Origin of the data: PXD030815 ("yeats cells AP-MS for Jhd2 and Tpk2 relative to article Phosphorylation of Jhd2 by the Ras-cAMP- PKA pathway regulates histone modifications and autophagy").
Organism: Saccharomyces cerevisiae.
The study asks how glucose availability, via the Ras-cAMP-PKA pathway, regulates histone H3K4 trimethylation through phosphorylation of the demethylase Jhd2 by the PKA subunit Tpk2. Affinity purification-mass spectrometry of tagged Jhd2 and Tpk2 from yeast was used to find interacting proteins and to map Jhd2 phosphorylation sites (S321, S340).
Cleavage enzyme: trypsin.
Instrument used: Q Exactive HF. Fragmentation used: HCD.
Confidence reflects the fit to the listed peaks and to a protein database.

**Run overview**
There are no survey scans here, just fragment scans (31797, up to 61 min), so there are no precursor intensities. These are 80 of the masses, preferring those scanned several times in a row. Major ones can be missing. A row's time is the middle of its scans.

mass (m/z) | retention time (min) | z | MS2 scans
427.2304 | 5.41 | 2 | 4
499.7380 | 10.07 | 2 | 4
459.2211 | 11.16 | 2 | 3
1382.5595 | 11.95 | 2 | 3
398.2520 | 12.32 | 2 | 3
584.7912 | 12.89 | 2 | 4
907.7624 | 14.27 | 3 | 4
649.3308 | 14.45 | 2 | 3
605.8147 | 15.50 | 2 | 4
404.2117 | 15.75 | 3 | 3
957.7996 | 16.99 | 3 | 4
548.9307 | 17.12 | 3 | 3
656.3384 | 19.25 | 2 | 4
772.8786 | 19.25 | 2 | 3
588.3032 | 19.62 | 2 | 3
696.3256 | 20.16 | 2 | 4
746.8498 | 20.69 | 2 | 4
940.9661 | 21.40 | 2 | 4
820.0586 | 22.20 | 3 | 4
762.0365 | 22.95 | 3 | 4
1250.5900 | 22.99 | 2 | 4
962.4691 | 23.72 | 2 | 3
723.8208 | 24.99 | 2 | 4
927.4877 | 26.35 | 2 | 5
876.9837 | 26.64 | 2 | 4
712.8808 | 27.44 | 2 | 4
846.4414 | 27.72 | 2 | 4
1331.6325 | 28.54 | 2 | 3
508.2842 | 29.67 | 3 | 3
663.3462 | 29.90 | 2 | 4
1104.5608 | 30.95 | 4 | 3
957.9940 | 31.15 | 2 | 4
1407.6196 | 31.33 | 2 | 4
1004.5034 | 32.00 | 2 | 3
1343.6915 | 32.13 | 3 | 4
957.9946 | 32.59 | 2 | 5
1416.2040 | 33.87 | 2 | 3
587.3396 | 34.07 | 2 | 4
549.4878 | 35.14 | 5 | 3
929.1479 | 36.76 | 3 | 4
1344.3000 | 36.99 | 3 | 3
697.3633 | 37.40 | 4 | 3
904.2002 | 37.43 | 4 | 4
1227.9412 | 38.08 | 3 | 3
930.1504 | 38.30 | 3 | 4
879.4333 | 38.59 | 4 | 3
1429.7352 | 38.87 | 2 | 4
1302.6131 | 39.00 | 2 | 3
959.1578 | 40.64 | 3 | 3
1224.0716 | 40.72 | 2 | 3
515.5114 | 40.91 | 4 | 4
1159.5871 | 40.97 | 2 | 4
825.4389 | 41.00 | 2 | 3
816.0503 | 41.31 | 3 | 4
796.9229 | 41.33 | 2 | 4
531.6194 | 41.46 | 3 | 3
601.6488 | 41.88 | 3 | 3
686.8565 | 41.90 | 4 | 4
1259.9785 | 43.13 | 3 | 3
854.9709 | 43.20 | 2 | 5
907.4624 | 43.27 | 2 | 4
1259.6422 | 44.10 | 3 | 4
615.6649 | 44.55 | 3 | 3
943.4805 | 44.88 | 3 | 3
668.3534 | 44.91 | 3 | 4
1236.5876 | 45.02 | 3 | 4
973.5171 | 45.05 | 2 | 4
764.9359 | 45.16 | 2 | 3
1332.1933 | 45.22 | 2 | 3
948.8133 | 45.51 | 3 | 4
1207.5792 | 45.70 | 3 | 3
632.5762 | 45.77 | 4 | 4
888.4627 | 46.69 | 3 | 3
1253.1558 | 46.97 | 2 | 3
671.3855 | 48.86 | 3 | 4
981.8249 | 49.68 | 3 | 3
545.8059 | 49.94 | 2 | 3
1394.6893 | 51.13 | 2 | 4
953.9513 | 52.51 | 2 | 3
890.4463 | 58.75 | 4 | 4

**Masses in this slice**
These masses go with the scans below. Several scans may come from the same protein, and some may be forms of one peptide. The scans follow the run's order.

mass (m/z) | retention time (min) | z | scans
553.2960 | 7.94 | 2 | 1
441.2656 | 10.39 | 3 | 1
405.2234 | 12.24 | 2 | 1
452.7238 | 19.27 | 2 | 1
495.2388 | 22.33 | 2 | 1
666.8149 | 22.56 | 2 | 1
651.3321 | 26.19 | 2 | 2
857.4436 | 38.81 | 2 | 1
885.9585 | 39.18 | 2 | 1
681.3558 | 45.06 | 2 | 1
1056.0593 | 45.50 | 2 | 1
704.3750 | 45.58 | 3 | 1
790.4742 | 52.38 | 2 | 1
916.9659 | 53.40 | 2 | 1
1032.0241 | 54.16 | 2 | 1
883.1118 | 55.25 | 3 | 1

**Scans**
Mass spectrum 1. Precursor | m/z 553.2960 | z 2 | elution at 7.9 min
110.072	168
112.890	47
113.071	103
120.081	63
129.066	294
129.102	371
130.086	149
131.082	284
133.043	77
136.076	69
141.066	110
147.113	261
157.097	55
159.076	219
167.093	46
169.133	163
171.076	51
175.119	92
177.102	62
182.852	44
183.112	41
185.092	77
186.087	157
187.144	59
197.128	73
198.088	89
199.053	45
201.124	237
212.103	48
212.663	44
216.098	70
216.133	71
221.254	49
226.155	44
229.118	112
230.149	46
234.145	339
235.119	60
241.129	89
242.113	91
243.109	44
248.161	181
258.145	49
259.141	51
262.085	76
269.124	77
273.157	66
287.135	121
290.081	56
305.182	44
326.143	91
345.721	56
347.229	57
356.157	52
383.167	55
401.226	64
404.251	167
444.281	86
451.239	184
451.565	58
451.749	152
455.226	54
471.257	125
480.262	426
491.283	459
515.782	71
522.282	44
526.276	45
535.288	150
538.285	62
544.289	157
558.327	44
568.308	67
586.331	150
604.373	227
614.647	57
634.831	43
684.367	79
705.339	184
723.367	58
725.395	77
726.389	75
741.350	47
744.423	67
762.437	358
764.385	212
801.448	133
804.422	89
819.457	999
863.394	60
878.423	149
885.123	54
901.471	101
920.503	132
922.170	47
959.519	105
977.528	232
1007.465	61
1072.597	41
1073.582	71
Proposed peptide: GAGTGGTISGISK, probability 99%
Explained peaks:
y1	147.113
y2	234.145
y3	347.229
y4	404.251
y5	491.283
y8	762.437
y9	819.457
y10	920.503
y11	977.528
b2	129.066
b3	186.087
b4	287.135
y1-H2O	129.102
y1-NH3	130.086
y2-H2O	216.133
y8-H2O	744.423
y9-H2O	801.448
y9-H2O^2+	401.226
y10-H2O^2+	451.749
y11-H2O	959.519
y11-H2O^2+	480.262
y12-H2O^2+	515.782
b4-H2O	269.124
b5-H2O	326.143
b6-H2O	383.167
b10-H2O	741.350
a4	259.141
prec-H2O^2+	544.289
internal GT-CO	131.082
internal GT-H2O	141.066
internal GT	159.076
internal IS-H2O	183.112
internal GTG-H2O	198.088
internal IS	201.124
internal GTG	216.098
internal ISG	258.145

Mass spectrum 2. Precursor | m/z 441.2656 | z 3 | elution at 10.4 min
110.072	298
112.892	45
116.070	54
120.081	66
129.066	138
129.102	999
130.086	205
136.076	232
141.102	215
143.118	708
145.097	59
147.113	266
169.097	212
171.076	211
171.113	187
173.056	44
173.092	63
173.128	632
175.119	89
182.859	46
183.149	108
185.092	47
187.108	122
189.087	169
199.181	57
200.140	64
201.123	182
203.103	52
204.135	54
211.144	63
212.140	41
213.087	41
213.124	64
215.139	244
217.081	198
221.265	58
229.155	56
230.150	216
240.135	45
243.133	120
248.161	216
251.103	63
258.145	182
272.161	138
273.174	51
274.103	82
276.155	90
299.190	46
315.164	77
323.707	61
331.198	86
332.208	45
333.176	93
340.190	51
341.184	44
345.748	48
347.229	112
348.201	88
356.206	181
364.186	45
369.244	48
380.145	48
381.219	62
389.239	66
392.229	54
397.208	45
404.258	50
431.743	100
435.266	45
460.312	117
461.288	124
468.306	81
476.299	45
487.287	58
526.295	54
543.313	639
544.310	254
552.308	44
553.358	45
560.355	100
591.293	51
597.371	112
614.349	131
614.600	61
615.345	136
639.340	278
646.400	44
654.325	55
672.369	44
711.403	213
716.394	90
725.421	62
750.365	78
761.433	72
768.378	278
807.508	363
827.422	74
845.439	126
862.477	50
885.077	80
Proposed peptide: TDGLKPIHIVTK, probability 99%
Explained peaks:
y1	147.113
y2	248.161
y3	347.229
y4	460.312
y5	597.371
y5^2+	299.190
y7	807.508
y7^2+	404.258
y8^2+	468.306
y10^2+	553.358
y10^3+	369.244
b2	217.081
b3	274.103
b5^2+	258.145
b7	725.421
b8	862.477
b8^2+	431.743
y1-H2O	129.102
y1-NH3	130.086
y2-H2O	230.150
y2-NH3^2+	116.070
a2	189.087
prec-H2O^3+	435.266
internal PIH	348.201
internal PIHI	461.288
internal KPIH	476.299
internal PIHIV	560.355
immonium H	110.072

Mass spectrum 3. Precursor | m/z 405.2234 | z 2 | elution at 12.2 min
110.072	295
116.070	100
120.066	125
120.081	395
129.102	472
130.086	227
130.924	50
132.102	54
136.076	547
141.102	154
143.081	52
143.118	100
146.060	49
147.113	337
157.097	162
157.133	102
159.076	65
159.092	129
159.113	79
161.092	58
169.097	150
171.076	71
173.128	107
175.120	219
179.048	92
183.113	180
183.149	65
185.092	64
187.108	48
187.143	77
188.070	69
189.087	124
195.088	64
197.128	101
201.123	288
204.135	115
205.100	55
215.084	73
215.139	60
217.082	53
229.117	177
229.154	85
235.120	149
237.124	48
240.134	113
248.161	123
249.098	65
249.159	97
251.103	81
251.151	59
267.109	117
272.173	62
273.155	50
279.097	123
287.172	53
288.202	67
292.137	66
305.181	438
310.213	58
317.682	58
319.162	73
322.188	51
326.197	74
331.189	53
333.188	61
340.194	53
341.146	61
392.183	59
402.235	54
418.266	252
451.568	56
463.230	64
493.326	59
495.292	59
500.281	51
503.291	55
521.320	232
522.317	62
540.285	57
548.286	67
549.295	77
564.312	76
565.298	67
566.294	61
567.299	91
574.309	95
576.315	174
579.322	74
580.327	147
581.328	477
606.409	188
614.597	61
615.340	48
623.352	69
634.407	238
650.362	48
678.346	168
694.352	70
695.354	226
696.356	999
Proposed peptide: IDYLGTK, probability 99%
Explained peaks:
y1	147.113
y2	248.161
y3	305.181
y4	418.266
y5	581.328
y6	696.356
b2	229.117
b3	392.183
y1-H2O	129.102
y1-NH3	130.086
y3-H2O	287.172
y6-H2O	678.346
a2	201.123
immonium Y	136.076

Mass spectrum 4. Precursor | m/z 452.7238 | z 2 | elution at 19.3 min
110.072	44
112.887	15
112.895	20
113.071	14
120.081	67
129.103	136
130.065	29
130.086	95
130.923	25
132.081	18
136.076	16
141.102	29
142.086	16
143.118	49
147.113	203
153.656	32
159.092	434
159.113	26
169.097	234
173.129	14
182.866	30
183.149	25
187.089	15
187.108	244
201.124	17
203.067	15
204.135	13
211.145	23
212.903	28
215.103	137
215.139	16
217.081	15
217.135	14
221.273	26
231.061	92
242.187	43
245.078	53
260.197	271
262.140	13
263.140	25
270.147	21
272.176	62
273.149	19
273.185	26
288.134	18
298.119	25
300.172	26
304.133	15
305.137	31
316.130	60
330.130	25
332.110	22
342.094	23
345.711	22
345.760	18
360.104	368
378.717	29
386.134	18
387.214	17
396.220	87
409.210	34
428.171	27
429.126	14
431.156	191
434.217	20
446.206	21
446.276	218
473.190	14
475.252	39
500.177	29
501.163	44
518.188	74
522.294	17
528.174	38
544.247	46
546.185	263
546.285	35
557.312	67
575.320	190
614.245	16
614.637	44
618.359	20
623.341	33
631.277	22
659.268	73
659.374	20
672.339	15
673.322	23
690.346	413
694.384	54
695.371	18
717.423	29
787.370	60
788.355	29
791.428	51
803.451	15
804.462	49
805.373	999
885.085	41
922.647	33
Proposed peptide: VDDEWLK, probability 99%
Explained peaks:
y1	147.113
y2	260.197
y3	446.276
y4	575.320
y5	690.346
y6	805.373
b2	215.103
b3	330.130
y1-H2O	129.103
y1-NH3	130.086
y2-H2O	242.187
y4-H2O	557.312
y5-H2O	672.339
y5-NH3	673.322
y6-H2O	787.370
a2	187.108
internal DD-CO	203.067
internal DE-CO	217.081
internal DD	231.061
internal DE	245.078
internal WL-CO	272.176
internal EW-CO	288.134
internal EW-H2O	298.119
internal WL	300.172
internal EW	316.130
internal DDE-H2O	342.094
internal DDE	360.104
internal DEW	431.156
internal DDEW	546.185
immonium W	159.092

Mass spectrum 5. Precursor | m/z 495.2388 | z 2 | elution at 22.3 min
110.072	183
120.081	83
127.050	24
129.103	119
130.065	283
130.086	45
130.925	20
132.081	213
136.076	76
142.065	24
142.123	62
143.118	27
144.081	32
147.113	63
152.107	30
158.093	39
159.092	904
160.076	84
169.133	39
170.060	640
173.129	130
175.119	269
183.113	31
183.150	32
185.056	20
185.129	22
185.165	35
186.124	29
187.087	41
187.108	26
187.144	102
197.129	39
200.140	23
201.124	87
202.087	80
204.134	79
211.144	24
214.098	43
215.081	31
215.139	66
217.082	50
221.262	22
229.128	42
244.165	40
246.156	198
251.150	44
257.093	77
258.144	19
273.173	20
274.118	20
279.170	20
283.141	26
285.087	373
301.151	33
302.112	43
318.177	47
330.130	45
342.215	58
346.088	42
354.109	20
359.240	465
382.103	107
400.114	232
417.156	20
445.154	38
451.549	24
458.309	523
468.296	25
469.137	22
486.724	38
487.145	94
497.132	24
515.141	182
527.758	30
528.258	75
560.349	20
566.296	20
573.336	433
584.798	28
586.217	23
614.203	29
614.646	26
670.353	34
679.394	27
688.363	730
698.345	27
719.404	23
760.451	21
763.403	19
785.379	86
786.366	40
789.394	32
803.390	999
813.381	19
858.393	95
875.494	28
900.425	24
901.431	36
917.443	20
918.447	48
Proposed peptide: WDDDVLAR, probability 99%
Explained peaks:
y1	175.119
y2	246.156
y3	359.240
y4	458.309
y5	573.336
y6	688.363
y7	803.390
b2	302.112
y1-NH3	158.093
y2-NH3	229.128
y3-NH3	342.215
y6-H2O	670.353
y7-H2O	785.379
y7-NH3	786.366
a2	274.118
prec-NH3^2+	486.724
internal LA	185.129
internal DDV	330.130
internal DDD	346.088
internal DDDV	445.154
immonium W	159.092

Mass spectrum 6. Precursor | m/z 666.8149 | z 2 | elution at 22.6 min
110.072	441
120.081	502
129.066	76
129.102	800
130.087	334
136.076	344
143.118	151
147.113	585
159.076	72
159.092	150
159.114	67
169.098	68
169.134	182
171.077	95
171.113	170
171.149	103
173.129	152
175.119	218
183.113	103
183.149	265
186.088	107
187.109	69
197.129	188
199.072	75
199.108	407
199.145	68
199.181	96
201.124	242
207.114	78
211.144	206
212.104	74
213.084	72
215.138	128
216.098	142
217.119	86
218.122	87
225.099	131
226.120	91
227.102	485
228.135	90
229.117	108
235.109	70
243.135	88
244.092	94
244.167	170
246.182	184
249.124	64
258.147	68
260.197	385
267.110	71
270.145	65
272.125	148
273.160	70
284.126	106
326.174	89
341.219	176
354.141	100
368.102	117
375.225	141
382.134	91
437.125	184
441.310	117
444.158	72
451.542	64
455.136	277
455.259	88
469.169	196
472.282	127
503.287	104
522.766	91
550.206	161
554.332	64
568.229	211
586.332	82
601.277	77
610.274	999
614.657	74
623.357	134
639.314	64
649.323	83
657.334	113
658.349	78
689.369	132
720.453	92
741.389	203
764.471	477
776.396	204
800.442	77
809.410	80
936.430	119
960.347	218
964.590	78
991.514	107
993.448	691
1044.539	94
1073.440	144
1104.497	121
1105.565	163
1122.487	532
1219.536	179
Proposed peptide: LPEGC(+57.02)SWQDLK, probability 99%
Explained peaks:
y1	147.113
y2	260.197
y3	375.225
y4	503.287
y5	689.369
y6	776.396
y7	936.430
y8	993.448
y9	1122.487
y10	1219.536
y10^2+	610.274
b2	211.144
b9	1073.440
y1-H2O	129.102
y1-NH3	130.087
y10-H2O^2+	601.277
a2	183.149
internal PEG	284.126
internal PEGC(+57.02)	444.158
immonium W	159.092

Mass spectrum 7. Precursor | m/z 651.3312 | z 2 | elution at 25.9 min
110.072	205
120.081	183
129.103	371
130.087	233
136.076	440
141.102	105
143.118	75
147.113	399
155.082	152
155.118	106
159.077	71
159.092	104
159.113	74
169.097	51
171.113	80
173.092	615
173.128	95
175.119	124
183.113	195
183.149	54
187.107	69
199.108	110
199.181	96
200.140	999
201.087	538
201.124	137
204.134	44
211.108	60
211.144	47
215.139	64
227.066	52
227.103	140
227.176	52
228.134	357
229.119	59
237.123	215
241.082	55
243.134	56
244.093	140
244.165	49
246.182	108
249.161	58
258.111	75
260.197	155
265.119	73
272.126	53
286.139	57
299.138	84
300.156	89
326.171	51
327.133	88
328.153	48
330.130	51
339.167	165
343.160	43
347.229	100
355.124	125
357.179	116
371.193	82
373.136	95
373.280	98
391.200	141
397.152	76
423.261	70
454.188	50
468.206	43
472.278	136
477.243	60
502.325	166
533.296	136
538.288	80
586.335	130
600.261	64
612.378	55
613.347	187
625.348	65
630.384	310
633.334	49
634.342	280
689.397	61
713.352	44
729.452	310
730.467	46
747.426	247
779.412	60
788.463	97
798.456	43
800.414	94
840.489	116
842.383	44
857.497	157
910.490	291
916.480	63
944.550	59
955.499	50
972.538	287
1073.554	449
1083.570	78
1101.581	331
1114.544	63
Proposed peptide: AEEDQVQELLK, probability 99%
Explained peaks:
y1	147.113
y2	260.197
y3	373.280
y4	502.325
y5	630.384
y6	729.452
y8	972.538
y9	1101.581
b2	201.087
b3	330.130
y1-H2O	129.103
y1-NH3	130.087
y5-H2O	612.378
y7-NH3	840.489
y9-H2O	1083.570
a2	173.092
internal VQE-H2O	339.167
internal DQV	343.160
internal EDQ-H2O	355.124
internal VQE	357.179
internal QEL	371.193
internal EDQ	373.136

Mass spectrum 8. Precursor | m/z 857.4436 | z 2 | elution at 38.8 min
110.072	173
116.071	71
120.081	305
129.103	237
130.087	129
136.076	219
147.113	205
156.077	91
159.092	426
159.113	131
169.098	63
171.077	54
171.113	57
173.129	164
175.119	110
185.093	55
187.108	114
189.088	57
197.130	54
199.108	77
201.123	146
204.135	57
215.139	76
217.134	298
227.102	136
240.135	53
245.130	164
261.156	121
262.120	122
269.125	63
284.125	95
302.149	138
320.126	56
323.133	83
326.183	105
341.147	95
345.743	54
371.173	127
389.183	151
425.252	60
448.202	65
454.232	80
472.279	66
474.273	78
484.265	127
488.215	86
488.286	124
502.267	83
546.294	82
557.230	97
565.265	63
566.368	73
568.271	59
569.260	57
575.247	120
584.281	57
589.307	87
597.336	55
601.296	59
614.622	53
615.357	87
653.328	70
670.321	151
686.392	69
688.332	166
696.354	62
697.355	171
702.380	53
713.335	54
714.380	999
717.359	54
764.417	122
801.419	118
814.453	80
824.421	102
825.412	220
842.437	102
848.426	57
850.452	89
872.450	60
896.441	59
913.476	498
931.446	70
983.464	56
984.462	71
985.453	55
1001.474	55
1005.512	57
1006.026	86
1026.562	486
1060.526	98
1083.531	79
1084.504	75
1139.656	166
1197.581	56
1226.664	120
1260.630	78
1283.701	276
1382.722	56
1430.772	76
Proposed peptide: ADPFGSILAQPENLNK, probability 99%
Explained peaks:
y1	147.113
y2	261.156
y4	488.286
y6	714.380
y7	842.437
y8	913.476
y9	1026.562
y10	1139.656
y11	1226.664
y12	1283.701
y13	1430.772
y14^2+	764.417
b3	284.125
b5	488.215
b6	575.247
b7	688.332
b8	801.419
b9	872.450
y1-H2O	129.103
y1-NH3	130.087
y6-NH3	697.355
y7-H2O	824.421
y7-NH3	825.412
y8-NH3	896.441
b6-H2O	557.230
b7-H2O	670.321
internal SI-CO	173.129
internal PE-CO	199.108
internal SI	201.123
internal PF-CO	217.134
internal PE	227.102
internal PF	245.130
internal PFG	302.149
internal PEN-H2O	323.133
internal PEN	341.147
internal PFGS	389.183
internal PENL	454.232
internal PFGSI	502.267
internal PENLN	568.271
immonium F	120.081

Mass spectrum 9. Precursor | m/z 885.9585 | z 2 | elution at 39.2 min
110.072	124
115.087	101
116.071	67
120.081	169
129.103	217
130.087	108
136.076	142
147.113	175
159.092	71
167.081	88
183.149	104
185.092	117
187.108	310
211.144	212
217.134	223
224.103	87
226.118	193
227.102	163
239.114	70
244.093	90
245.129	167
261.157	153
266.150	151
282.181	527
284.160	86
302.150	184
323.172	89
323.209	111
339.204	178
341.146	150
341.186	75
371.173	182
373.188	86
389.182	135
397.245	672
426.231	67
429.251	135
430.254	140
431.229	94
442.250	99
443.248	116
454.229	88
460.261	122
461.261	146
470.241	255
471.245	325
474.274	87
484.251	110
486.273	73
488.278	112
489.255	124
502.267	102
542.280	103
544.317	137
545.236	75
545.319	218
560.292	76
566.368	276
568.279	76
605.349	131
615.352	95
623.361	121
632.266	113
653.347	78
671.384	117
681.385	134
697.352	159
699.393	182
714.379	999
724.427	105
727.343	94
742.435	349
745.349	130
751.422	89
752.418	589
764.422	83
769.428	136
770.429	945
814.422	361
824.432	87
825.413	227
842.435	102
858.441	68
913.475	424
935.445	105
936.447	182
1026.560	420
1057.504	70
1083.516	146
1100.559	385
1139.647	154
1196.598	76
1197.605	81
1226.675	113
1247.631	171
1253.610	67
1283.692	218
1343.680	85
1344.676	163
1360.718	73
Compared with scan 8, the neutral mass is about 57.03 Da heavier. The peaks in common include that scan's y6, y7, y8, y9, y10, y11, y12 and y14^2+. Shifted by that mass: scan 8's b3 to 341.146 (b4 here), b5 to 545.236 (b6 here), b6 to 632.266 (b7 here), b7 to 745.349 (b8 here), b8 to 858.441 (b9 here).
Proposed peptide: GADPFGSILAQPENLNK, probability 99%
Explained peaks:
y1	147.113
y2	261.157
y4	488.278
y6	714.379
y7	842.435
y8	913.475
y9	1026.560
y10	1139.647
y11	1226.675
y12	1283.692
y14^2+	764.422
b3	244.093
b4	341.146
b6	545.236
b7	632.266
b8	745.349
b9	858.441
y1-H2O	129.103
y1-NH3	130.087
y6-NH3	697.352
y7-H2O	824.432
y7-NH3	825.413
b8-H2O	727.343
internal PFG	302.150
internal PFGS	389.182
internal PENL	454.229
internal PFGSI	502.267
internal PFGSIL	615.352
immonium F	120.081

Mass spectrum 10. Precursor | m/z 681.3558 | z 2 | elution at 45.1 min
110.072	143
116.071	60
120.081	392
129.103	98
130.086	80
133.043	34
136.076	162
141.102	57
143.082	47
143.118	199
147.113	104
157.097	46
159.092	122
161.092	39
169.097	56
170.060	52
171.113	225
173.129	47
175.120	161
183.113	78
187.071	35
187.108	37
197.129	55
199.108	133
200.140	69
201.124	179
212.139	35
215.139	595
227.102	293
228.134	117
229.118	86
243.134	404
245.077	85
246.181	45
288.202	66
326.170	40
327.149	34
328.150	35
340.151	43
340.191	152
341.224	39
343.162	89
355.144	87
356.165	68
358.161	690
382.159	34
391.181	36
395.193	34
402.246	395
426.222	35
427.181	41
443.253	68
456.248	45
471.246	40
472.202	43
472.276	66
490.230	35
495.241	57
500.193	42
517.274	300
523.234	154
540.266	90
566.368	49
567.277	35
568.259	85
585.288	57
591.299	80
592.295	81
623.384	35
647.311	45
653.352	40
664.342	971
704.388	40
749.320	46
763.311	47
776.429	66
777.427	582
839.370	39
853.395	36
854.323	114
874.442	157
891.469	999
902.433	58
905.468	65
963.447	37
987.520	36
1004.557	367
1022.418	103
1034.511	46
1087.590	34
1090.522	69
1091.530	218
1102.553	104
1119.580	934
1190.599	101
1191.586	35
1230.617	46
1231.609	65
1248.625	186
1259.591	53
Proposed peptide: LEDLNLFDNLR, probability 99%
Explained peaks:
y1	175.120
y2	288.202
y3	402.246
y4	517.274
y5	664.342
y6	777.427
y7	891.469
y8	1004.557
y9	1119.580
y10	1248.625
b2	243.134
b3	358.161
b4	471.246
b5	585.288
y5-NH3	647.311
y7-NH3	874.442
y8-NH3	987.520
y9-NH3	1102.553
y10-H2O	1230.617
b3-H2O	340.151
b5-H2O	567.277
b5-NH3	568.259
a2	215.139
a4	443.253
internal LN-CO	200.140
internal DL-CO	201.124
internal LN	228.134
internal DL	229.118
internal ED	245.077
internal DLN	343.162
internal DLNL	456.248
internal EDLN	472.202
internal NLFD	490.230
immonium F	120.081

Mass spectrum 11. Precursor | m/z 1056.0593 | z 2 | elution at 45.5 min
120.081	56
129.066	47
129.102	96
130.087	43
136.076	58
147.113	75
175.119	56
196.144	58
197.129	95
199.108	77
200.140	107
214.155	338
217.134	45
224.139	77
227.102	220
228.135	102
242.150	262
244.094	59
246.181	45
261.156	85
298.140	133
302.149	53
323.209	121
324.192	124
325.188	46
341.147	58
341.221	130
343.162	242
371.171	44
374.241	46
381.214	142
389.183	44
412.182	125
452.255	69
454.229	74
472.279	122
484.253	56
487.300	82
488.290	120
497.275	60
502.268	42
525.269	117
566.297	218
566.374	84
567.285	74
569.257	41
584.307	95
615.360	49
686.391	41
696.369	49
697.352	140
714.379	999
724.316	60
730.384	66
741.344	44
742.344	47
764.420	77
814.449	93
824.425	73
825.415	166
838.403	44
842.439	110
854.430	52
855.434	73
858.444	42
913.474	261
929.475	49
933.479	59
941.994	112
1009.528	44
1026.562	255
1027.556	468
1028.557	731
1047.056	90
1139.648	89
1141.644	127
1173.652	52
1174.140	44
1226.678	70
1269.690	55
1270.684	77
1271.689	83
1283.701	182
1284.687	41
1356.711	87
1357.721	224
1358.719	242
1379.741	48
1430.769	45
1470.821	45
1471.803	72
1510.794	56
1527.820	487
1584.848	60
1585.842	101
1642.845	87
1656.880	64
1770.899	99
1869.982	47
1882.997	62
Compared with scan 9, the neutral mass is about 340.20 Da heavier. Recurring here: scan 9's y6, y7, y8, y9, y10, y11, y12 and y14^2+. Moved by the same mass: that scan's b3 to 584.307 (b6 here).
Proposed peptide: QIVGADPFGSILAQPENLNK, probability 99%
Explained peaks:
y1	147.113
y2	261.156
y3	374.241
y4	488.290
y6	714.379
y7	842.439
y8	913.474
y9	1026.562
y10	1139.648
y11	1226.678
y12	1283.701
y13	1430.769
y14	1527.820
y14^2+	764.420
y15	1642.845
y17	1770.899
y18	1869.982
b2	242.150
b3	341.221
b6	584.307
b13	1269.690
y1-H2O	129.102
y1-NH3	130.087
y6-H2O	696.369
y6-NH3	697.352
y7-H2O	824.425
y7-NH3	825.415
y9-NH3	1009.528
y14-NH3	1510.794
b2-H2O	224.139
b3-H2O	323.209
b3-NH3	324.192
b4-NH3	381.214
b5-NH3	452.255
b6-H2O	566.297
b6-NH3	567.285
b14-H2O	1379.741
a2	214.155
prec-H2O^2+	1047.056
internal GA	129.066
internal PE-CO	199.108
internal NL-CO	200.140
internal PE	227.102
internal NL	228.135
internal EN	244.094
internal PFG	302.149
internal PEN	341.147
internal VGAD	343.162
internal PFGS	389.183
internal PENL	454.229
internal PFGSI	502.268
immonium F	120.081
b13 isotope	1270.684
b13 2nd isotope	1271.689

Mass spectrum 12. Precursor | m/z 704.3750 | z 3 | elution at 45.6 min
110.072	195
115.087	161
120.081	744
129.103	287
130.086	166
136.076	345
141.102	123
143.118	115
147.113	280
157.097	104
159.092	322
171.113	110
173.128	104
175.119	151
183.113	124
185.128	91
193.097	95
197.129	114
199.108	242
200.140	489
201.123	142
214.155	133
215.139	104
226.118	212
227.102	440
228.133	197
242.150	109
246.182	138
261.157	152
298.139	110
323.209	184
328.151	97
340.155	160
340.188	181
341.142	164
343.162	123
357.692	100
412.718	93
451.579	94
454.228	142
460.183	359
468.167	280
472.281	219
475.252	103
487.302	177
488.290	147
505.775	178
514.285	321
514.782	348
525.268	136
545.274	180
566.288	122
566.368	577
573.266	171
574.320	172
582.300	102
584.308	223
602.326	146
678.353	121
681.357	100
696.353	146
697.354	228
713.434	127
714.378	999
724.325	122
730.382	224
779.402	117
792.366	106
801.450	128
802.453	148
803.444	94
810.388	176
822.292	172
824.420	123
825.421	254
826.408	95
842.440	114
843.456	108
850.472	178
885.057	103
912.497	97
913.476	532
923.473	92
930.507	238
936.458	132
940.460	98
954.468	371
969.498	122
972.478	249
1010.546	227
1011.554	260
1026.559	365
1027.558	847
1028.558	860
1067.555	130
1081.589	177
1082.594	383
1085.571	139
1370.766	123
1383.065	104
The same neutral mass as scan 11, at another charge and at about the same time. Recurring here: that scan's b6, y1, y2, y4, y6, y7, y8 and y9.
Proposed peptide: QIVGADPFGSILAQPENLNK, probability 99%
Explained peaks:
y1	147.113
y2	261.157
y4	488.290
y6	714.378
y6^2+	357.692
y7	842.440
y8	913.476
y9	1026.559
b2	242.150
b6	584.308
b7	681.357
b10	972.478
b11	1085.571
y1-H2O	129.103
y1-NH3	130.086
y6-NH3	697.354
y7-H2O	824.420
y7-NH3	825.421
y7-H2O^2+	412.718
b3-H2O	323.209
b6-H2O	566.288
b10-H2O	954.468
b11-H2O	1067.555
a2	214.155
internal VGA	228.133
internal VGAD	343.162
internal PENL	454.228
immonium F	120.081

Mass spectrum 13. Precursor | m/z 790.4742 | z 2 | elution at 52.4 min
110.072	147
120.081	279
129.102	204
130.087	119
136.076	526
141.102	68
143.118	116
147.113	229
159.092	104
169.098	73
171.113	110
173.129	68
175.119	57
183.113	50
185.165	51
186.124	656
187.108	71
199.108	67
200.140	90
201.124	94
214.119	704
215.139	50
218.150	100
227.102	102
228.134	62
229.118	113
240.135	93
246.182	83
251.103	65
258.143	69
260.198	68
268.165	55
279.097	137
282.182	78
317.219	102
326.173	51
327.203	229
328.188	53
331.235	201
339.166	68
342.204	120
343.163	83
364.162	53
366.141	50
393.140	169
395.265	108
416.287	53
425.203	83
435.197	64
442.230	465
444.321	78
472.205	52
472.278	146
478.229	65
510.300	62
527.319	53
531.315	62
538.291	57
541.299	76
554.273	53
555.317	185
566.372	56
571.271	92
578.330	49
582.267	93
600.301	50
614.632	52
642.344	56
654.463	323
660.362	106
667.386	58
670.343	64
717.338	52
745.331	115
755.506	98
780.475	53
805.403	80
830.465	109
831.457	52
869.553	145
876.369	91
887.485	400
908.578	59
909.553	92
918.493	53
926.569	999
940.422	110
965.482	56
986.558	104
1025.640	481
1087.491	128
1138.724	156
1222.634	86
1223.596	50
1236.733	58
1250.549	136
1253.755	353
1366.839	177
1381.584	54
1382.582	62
Proposed peptide: NVIDLVGNTPLIALK, probability 99%
Explained peaks:
y1	147.113
y2	260.198
y3	331.235
y4	444.321
y6	654.463
y7	755.506
y8	869.553
y9	926.569
y10	1025.640
y11	1138.724
y12	1253.755
y13	1366.839
b2	214.119
b3	327.203
b4	442.230
b5	555.317
y1-H2O	129.102
y1-NH3	130.087
y9-NH3	909.553
y12-NH3	1236.733
b4-NH3	425.203
b5-NH3	538.291
a2	186.124
a5	527.319
internal TP-CO	171.113
internal TP	199.108
internal ID-CO	201.124
internal ID	229.118
internal VID	328.188
internal IDL	342.204
internal PLIA	395.265

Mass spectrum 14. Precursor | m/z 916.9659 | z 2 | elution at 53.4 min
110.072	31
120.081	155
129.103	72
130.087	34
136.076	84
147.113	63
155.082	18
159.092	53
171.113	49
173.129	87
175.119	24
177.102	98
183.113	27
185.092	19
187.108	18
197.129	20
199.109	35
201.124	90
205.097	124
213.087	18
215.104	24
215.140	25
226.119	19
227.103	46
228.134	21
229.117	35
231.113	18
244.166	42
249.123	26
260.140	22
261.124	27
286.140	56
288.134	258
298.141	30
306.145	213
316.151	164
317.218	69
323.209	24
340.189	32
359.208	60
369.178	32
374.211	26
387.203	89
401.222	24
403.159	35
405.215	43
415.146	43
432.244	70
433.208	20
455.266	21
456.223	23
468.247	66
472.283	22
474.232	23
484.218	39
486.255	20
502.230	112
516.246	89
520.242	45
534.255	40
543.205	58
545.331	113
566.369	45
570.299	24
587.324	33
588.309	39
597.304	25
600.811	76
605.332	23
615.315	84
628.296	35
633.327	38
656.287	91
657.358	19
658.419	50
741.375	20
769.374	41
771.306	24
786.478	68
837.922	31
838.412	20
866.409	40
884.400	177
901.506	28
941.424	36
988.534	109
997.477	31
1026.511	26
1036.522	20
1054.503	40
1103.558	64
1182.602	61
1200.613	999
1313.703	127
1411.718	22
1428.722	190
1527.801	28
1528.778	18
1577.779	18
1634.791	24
Proposed peptide: GFTVDLPDSDQILDGLK, probability 99%
Explained peaks:
y1	147.113
y3	317.218
y4	432.244
y5	545.331
y6	658.419
y7	786.478
y8	901.506
y9	988.534
y10	1103.558
y11	1200.613
y11^2+	600.811
y12	1313.703
y12^2+	657.358
y13	1428.722
y14	1527.801
b2	205.097
b3	306.145
b4	405.215
b5	520.242
b6	633.327
y1-H2O	129.103
y1-NH3	130.087
y9-NH3^2+	486.255
y11-H2O	1182.602
y13-NH3	1411.718
b3-H2O	288.134
b4-H2O	387.203
b5-H2O	502.230
b6-H2O	615.315
a2	177.102
a6	605.332
internal GL	171.113
internal TV-CO	173.129
internal TV-H2O	183.113
internal PD-CO	185.092
internal VD-CO	187.108
internal TV	201.124
internal PD	213.087
internal VD	215.104
internal DL	229.117
internal FT-H2O	231.113
internal FT	249.123
internal LDG	286.140
internal TVD-H2O	298.141
internal TVD	316.151
internal PDSD	415.146
internal PDSDQ	543.205
internal PDSDQI	656.287
immonium F	120.081

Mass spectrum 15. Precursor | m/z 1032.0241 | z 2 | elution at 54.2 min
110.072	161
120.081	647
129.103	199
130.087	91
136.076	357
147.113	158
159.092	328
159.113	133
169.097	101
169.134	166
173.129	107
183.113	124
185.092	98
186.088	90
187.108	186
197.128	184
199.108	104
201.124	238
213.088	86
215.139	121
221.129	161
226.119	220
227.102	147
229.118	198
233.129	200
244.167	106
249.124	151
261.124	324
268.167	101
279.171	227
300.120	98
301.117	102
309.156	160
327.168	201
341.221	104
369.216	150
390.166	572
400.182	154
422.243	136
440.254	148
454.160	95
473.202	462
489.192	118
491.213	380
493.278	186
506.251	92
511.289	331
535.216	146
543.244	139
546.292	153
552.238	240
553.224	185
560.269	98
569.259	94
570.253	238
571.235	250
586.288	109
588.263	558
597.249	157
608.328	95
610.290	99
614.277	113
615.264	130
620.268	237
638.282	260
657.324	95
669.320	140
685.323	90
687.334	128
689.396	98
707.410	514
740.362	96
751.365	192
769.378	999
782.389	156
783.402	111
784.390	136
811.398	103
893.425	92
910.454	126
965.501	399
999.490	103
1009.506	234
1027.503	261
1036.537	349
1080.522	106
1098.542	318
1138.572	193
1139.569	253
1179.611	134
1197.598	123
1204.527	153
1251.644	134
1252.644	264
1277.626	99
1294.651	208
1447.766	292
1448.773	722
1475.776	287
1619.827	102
Proposed peptide: STEGNVPQTLAPVPYETFI, probability 90%
Explained peaks:
y2	279.171
y6	769.378
y8	965.501
y9	1036.537
y13	1475.776
b5	489.192
b6	588.263
b7	685.323
b10	1027.503
b11	1098.542
b13	1294.651
y6-H2O	751.365
b3-H2O	300.120
b6-H2O	570.253
b6-NH3	571.235
b10-H2O	1009.506
b11-H2O	1080.522
b13-NH3	1277.626
a6	560.269
a7	657.324
internal APV	268.167
internal EGN	301.117
internal PQT-H2O	309.156
internal PQT	327.168
internal PYE	390.166
internal EGNV	400.182
internal PQTL	440.254
internal PYET	491.213
internal PQTLA	511.289
internal PVPYE	586.288
internal PYETF	638.282
internal PVPYET	687.334
immonium F	120.081
immonium Y	136.076

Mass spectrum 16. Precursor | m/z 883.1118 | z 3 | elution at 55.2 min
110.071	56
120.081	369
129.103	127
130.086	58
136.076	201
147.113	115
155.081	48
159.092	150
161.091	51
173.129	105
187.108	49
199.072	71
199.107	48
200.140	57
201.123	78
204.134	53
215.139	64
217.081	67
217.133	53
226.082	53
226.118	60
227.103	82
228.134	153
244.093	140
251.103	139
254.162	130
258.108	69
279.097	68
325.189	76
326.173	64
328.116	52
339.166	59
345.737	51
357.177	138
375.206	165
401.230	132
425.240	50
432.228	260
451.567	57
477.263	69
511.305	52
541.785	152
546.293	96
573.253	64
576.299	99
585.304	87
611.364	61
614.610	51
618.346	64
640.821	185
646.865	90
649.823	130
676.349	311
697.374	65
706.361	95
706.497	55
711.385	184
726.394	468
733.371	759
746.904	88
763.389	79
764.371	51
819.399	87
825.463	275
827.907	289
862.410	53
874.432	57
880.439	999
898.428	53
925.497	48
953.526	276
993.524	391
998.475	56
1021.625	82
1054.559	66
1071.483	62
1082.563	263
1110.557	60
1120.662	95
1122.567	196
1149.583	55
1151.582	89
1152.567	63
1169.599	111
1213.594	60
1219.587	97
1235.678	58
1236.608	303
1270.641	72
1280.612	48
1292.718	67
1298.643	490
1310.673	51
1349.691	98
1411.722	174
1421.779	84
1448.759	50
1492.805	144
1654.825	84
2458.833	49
Proposed peptide: RPFPLDVQESELNEIFGPFGPMK, probability 99%
Explained peaks:
y1	147.113
y3	375.206
y4	432.228
y6	676.349
y7	733.371
y8	880.439
y9	993.524
y10	1122.567
y11	1236.608
y12	1349.691
b2	254.162
b3	401.230
b5	611.364
b6	726.394
b7	825.463
b8	953.526
b8^2+	477.263
b9	1082.563
b9^2+	541.785
b10	1169.599
b10^2+	585.304
b11	1298.643
b11^2+	649.823
b12	1411.722
b12^2+	706.361
b13^2+	763.389
b14^2+	827.907
y1-H2O	129.103
y1-NH3	130.086
y11-NH3	1219.587
b10-H2O	1151.582
b10-NH3	1152.567
b10-H2O^2+	576.299
b11-H2O^2+	640.821
b14-NH3^2+	819.399
a11	1270.641
internal GP	155.081
internal ES-H2O	199.072
internal VQ-CO	200.140
internal ES	217.081
internal NE-H2O	226.082
internal VQ	228.134
internal NE	244.093
internal QE	258.108
internal PLD	326.173
internal VQE-H2O	339.166
internal VQE	357.177
internal PLDV	425.240
immonium F	120.081

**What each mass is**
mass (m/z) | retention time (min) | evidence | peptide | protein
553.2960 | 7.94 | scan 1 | GAGTGGTISGISK | CYS4
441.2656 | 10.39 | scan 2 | TDGLKPIHIVTK | CYS4
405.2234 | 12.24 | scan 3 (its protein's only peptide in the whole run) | IDYLGTK | PRE1 (rests on one peptide)
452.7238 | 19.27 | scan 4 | VDDEWLK | CYS4
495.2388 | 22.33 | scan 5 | WDDDVLAR | CYS4
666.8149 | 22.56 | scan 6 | LPEGC(+57.02)SWQDLK | NPL3
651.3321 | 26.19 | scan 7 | AEEDQVQELLK | RPN3
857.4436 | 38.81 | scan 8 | ADPFGSILAQPENLNK | CYS4
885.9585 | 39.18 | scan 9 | GADPFGSILAQPENLNK | CYS4
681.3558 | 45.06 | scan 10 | LEDLNLFDNLR | CYS4
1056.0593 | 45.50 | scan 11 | QIVGADPFGSILAQPENLNK | CYS4
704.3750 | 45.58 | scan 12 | QIVGADPFGSILAQPENLNK | CYS4
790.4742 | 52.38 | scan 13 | NVIDLVGNTPLIALK | CYS4
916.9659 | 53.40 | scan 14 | GFTVDLPDSDQILDGLK | YHR138C
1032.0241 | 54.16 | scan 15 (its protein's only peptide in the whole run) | STEGNVPQTLAPVPYETFI | RPL21A (or a close relative) (rests on one peptide)
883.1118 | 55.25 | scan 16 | RPFPLDVQESELNEIFGPFGPMK | NPL3

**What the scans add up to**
- Scans 1, 2, 4, 5, 8, 9, 10, 11, 12 and 13: 9 peptides of Cystathionine beta-synthase (CYS4, P32582). These scans cover residues 13-27, 179-189, 194-206, 216-235, 329-335, 340-347 and 488-499 of its 507 residues.
- Scans 6 and 16: 2 peptides of Serine/arginine (SR)-type shuttling mRNA binding protein NPL3 (NPL3, Q01560). These scans cover residues 130-152 and 207-217 of its 414 residues.